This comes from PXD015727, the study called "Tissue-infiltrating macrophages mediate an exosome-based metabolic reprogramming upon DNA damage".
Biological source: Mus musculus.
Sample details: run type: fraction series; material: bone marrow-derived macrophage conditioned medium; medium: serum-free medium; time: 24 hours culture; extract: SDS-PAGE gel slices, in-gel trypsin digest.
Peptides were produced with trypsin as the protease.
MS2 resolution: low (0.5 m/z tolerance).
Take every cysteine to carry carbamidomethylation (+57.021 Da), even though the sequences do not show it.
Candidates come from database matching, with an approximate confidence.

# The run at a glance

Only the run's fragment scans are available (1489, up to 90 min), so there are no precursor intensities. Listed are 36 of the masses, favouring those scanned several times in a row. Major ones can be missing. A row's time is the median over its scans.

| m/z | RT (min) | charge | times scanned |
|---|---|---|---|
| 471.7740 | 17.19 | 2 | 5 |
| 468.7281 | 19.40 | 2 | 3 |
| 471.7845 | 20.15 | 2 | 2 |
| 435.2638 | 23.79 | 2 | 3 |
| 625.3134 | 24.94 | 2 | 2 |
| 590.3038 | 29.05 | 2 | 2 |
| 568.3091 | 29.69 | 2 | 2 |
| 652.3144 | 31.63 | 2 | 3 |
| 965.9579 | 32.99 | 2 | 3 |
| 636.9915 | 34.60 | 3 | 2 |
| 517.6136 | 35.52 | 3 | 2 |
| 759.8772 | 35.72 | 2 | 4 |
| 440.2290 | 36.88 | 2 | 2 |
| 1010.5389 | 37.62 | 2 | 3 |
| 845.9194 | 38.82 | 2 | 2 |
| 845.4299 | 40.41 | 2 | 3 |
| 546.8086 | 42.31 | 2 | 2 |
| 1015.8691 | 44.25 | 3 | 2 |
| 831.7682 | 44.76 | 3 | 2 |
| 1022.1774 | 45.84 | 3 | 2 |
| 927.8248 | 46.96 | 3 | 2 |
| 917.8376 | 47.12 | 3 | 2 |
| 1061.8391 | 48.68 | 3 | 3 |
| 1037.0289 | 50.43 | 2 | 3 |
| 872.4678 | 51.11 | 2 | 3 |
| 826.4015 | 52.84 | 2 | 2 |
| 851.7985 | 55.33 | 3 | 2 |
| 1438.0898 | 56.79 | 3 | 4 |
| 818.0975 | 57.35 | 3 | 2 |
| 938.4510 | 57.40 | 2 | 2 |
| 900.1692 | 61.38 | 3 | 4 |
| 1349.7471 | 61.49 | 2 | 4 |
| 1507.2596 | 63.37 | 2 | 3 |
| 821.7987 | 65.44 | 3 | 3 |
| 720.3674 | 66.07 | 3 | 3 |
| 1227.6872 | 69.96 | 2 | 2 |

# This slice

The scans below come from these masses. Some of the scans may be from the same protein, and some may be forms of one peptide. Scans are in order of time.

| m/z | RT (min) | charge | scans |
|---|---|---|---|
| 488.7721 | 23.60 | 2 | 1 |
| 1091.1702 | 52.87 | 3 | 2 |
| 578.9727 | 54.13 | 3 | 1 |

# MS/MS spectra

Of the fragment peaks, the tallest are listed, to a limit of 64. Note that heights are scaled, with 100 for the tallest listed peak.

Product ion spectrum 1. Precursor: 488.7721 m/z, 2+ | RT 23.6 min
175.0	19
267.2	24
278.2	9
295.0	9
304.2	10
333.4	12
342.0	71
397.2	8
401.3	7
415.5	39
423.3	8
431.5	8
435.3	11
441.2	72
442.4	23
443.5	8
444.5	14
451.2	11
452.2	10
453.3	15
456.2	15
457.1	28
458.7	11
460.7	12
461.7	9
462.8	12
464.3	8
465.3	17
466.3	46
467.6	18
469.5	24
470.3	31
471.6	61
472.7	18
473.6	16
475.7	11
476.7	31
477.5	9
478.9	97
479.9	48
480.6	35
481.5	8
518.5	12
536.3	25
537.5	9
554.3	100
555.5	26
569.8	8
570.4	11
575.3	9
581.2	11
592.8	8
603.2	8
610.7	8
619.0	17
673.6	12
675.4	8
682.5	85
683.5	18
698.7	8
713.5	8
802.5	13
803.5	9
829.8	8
Candidate: FFKLHER, 0.99
Protein: Coronin-1C (Coro1c, Q9WUM4)
Interpreted peaks: 175.0: y1; 304.2: y2; 441.2: y3; 554.3: y4; 682.5: y5; 342.0: y5^2; 415.5: y6^2; 295.0: b2; 423.3: b3; 536.3: b4; 802.5: b6; 480.6: precursor-17^2; 555.5: y4 iso1; 683.5: y5 iso1

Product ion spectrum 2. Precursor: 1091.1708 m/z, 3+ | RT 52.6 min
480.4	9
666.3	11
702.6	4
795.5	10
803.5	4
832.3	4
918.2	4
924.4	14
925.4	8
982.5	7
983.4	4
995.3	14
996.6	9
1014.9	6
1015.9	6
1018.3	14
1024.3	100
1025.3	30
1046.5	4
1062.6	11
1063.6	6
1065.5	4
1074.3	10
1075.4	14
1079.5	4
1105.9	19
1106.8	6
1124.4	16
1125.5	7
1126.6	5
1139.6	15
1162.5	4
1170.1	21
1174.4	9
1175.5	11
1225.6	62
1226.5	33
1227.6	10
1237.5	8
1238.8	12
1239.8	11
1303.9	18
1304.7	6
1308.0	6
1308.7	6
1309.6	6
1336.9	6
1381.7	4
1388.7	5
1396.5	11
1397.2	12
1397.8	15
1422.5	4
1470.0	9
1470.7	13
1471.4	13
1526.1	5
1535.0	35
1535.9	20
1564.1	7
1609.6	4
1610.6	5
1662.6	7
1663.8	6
Candidate: KSDLFQDDLYPDTAGPEAALEAEEWFEGK, 0.99
Protein: Coronin-1C (Coro1c, Q9WUM4)
Interpreted peaks: 480.4: y4; 666.3: y5; 924.4: y7; 995.3: y8; 1124.4: y9; 1237.5: y10; 1308.7: y11; 803.5: y14^2; 1024.3: y19^2; 1105.9: y20^2; 1162.5: y21^2; 1471.4: y26^2; 1225.6: b10; 1609.6: b14; 982.5: b18^2; 1018.3: b19^2; 1174.4: b22^2; 1303.9: b24^2; 1396.5: b25^2; 1470.0: b26^2; 1535.0: b27^2; 1014.9: y19-18^2; 1065.5: b20-18^2; 925.4: y7 iso1; 1125.5: y9 iso1; 1226.5: b10 iso1; 1309.6: y11 iso1; 1610.6: b14 iso1

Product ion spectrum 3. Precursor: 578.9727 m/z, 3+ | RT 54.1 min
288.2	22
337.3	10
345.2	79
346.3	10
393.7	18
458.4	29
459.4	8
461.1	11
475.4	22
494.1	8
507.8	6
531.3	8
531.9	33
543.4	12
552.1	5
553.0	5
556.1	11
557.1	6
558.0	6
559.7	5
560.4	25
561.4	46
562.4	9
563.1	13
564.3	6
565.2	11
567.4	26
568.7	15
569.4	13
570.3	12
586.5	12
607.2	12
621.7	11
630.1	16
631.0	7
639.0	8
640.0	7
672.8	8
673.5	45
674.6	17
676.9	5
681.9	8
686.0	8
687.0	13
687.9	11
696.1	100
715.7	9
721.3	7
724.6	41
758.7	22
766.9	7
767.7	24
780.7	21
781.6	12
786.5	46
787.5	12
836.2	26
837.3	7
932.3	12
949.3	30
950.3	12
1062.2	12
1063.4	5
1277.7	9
Candidate: TVTEQNM[+15.9949]EIEKLRK, 0.90
Protein: Sodium channel and clathrin linker 1 (Sclt1, G5E861)
Interpreted peaks: 673.5: y5; 786.5: y6; 458.4: y7^2; 949.3: b8; 475.4: b8^2; 337.3: y5^2 or b6^2; 531.9: y8^2 or b9^2; 674.6: y5 iso1; 787.5: y6 iso1; 950.3: b8 iso1

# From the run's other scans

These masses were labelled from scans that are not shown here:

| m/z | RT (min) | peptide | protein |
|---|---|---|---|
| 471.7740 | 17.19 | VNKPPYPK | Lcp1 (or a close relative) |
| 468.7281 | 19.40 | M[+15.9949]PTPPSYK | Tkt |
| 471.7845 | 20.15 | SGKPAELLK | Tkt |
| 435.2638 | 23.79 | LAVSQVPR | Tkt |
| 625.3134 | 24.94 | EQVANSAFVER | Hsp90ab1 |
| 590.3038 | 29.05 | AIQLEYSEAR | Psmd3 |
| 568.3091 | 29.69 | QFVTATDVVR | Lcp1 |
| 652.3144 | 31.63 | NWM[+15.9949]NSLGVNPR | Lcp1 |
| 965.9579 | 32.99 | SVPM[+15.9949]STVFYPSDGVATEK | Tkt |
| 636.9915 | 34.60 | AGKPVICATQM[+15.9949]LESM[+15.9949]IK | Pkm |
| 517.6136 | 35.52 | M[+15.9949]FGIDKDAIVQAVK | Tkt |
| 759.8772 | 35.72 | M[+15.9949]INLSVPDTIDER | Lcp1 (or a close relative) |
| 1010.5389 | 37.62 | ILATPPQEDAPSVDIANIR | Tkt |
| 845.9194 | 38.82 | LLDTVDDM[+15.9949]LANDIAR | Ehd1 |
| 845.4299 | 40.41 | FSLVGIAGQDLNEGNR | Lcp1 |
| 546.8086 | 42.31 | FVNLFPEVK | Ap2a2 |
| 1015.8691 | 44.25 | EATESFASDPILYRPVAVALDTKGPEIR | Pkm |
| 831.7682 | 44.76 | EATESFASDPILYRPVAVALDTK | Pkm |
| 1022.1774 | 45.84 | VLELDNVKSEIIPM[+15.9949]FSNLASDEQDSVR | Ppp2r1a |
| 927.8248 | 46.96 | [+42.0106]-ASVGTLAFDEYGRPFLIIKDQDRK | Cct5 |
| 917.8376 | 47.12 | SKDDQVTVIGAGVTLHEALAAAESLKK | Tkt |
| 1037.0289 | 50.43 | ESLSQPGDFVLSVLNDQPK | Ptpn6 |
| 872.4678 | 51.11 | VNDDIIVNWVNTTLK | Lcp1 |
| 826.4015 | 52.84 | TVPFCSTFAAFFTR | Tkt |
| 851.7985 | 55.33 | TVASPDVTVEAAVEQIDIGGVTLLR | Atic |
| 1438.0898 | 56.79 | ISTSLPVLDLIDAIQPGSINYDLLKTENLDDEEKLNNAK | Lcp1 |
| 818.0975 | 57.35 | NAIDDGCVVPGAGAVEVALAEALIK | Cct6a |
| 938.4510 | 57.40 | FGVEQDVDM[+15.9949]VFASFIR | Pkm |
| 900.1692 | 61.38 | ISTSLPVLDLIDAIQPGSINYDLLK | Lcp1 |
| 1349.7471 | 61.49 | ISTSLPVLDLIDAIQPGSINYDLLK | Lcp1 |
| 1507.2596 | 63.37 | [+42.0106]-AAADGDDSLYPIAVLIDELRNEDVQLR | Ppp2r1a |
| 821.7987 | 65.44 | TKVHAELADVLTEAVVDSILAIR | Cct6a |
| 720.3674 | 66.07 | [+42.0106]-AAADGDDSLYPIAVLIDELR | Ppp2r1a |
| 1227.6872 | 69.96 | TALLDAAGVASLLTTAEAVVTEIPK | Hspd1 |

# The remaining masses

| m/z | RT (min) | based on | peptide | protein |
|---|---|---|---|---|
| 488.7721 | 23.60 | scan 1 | FFKLHER | Coro1c |
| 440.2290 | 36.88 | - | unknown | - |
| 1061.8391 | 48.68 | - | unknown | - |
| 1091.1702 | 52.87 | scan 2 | KSDLFQDDLYPDTAGPEAALEAEEWFEGK | Coro1c |
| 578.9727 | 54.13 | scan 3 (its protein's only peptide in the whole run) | TVTEQNM[+15.9949]EIEKLRK | Sclt1 (rests on one peptide) |

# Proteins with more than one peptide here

- Scans 1 and 2: 2 peptides of Coronin-1C (Coro1c, Q9WUM4). These scans cover residues 335-341 and 353-381 of its 474 residues.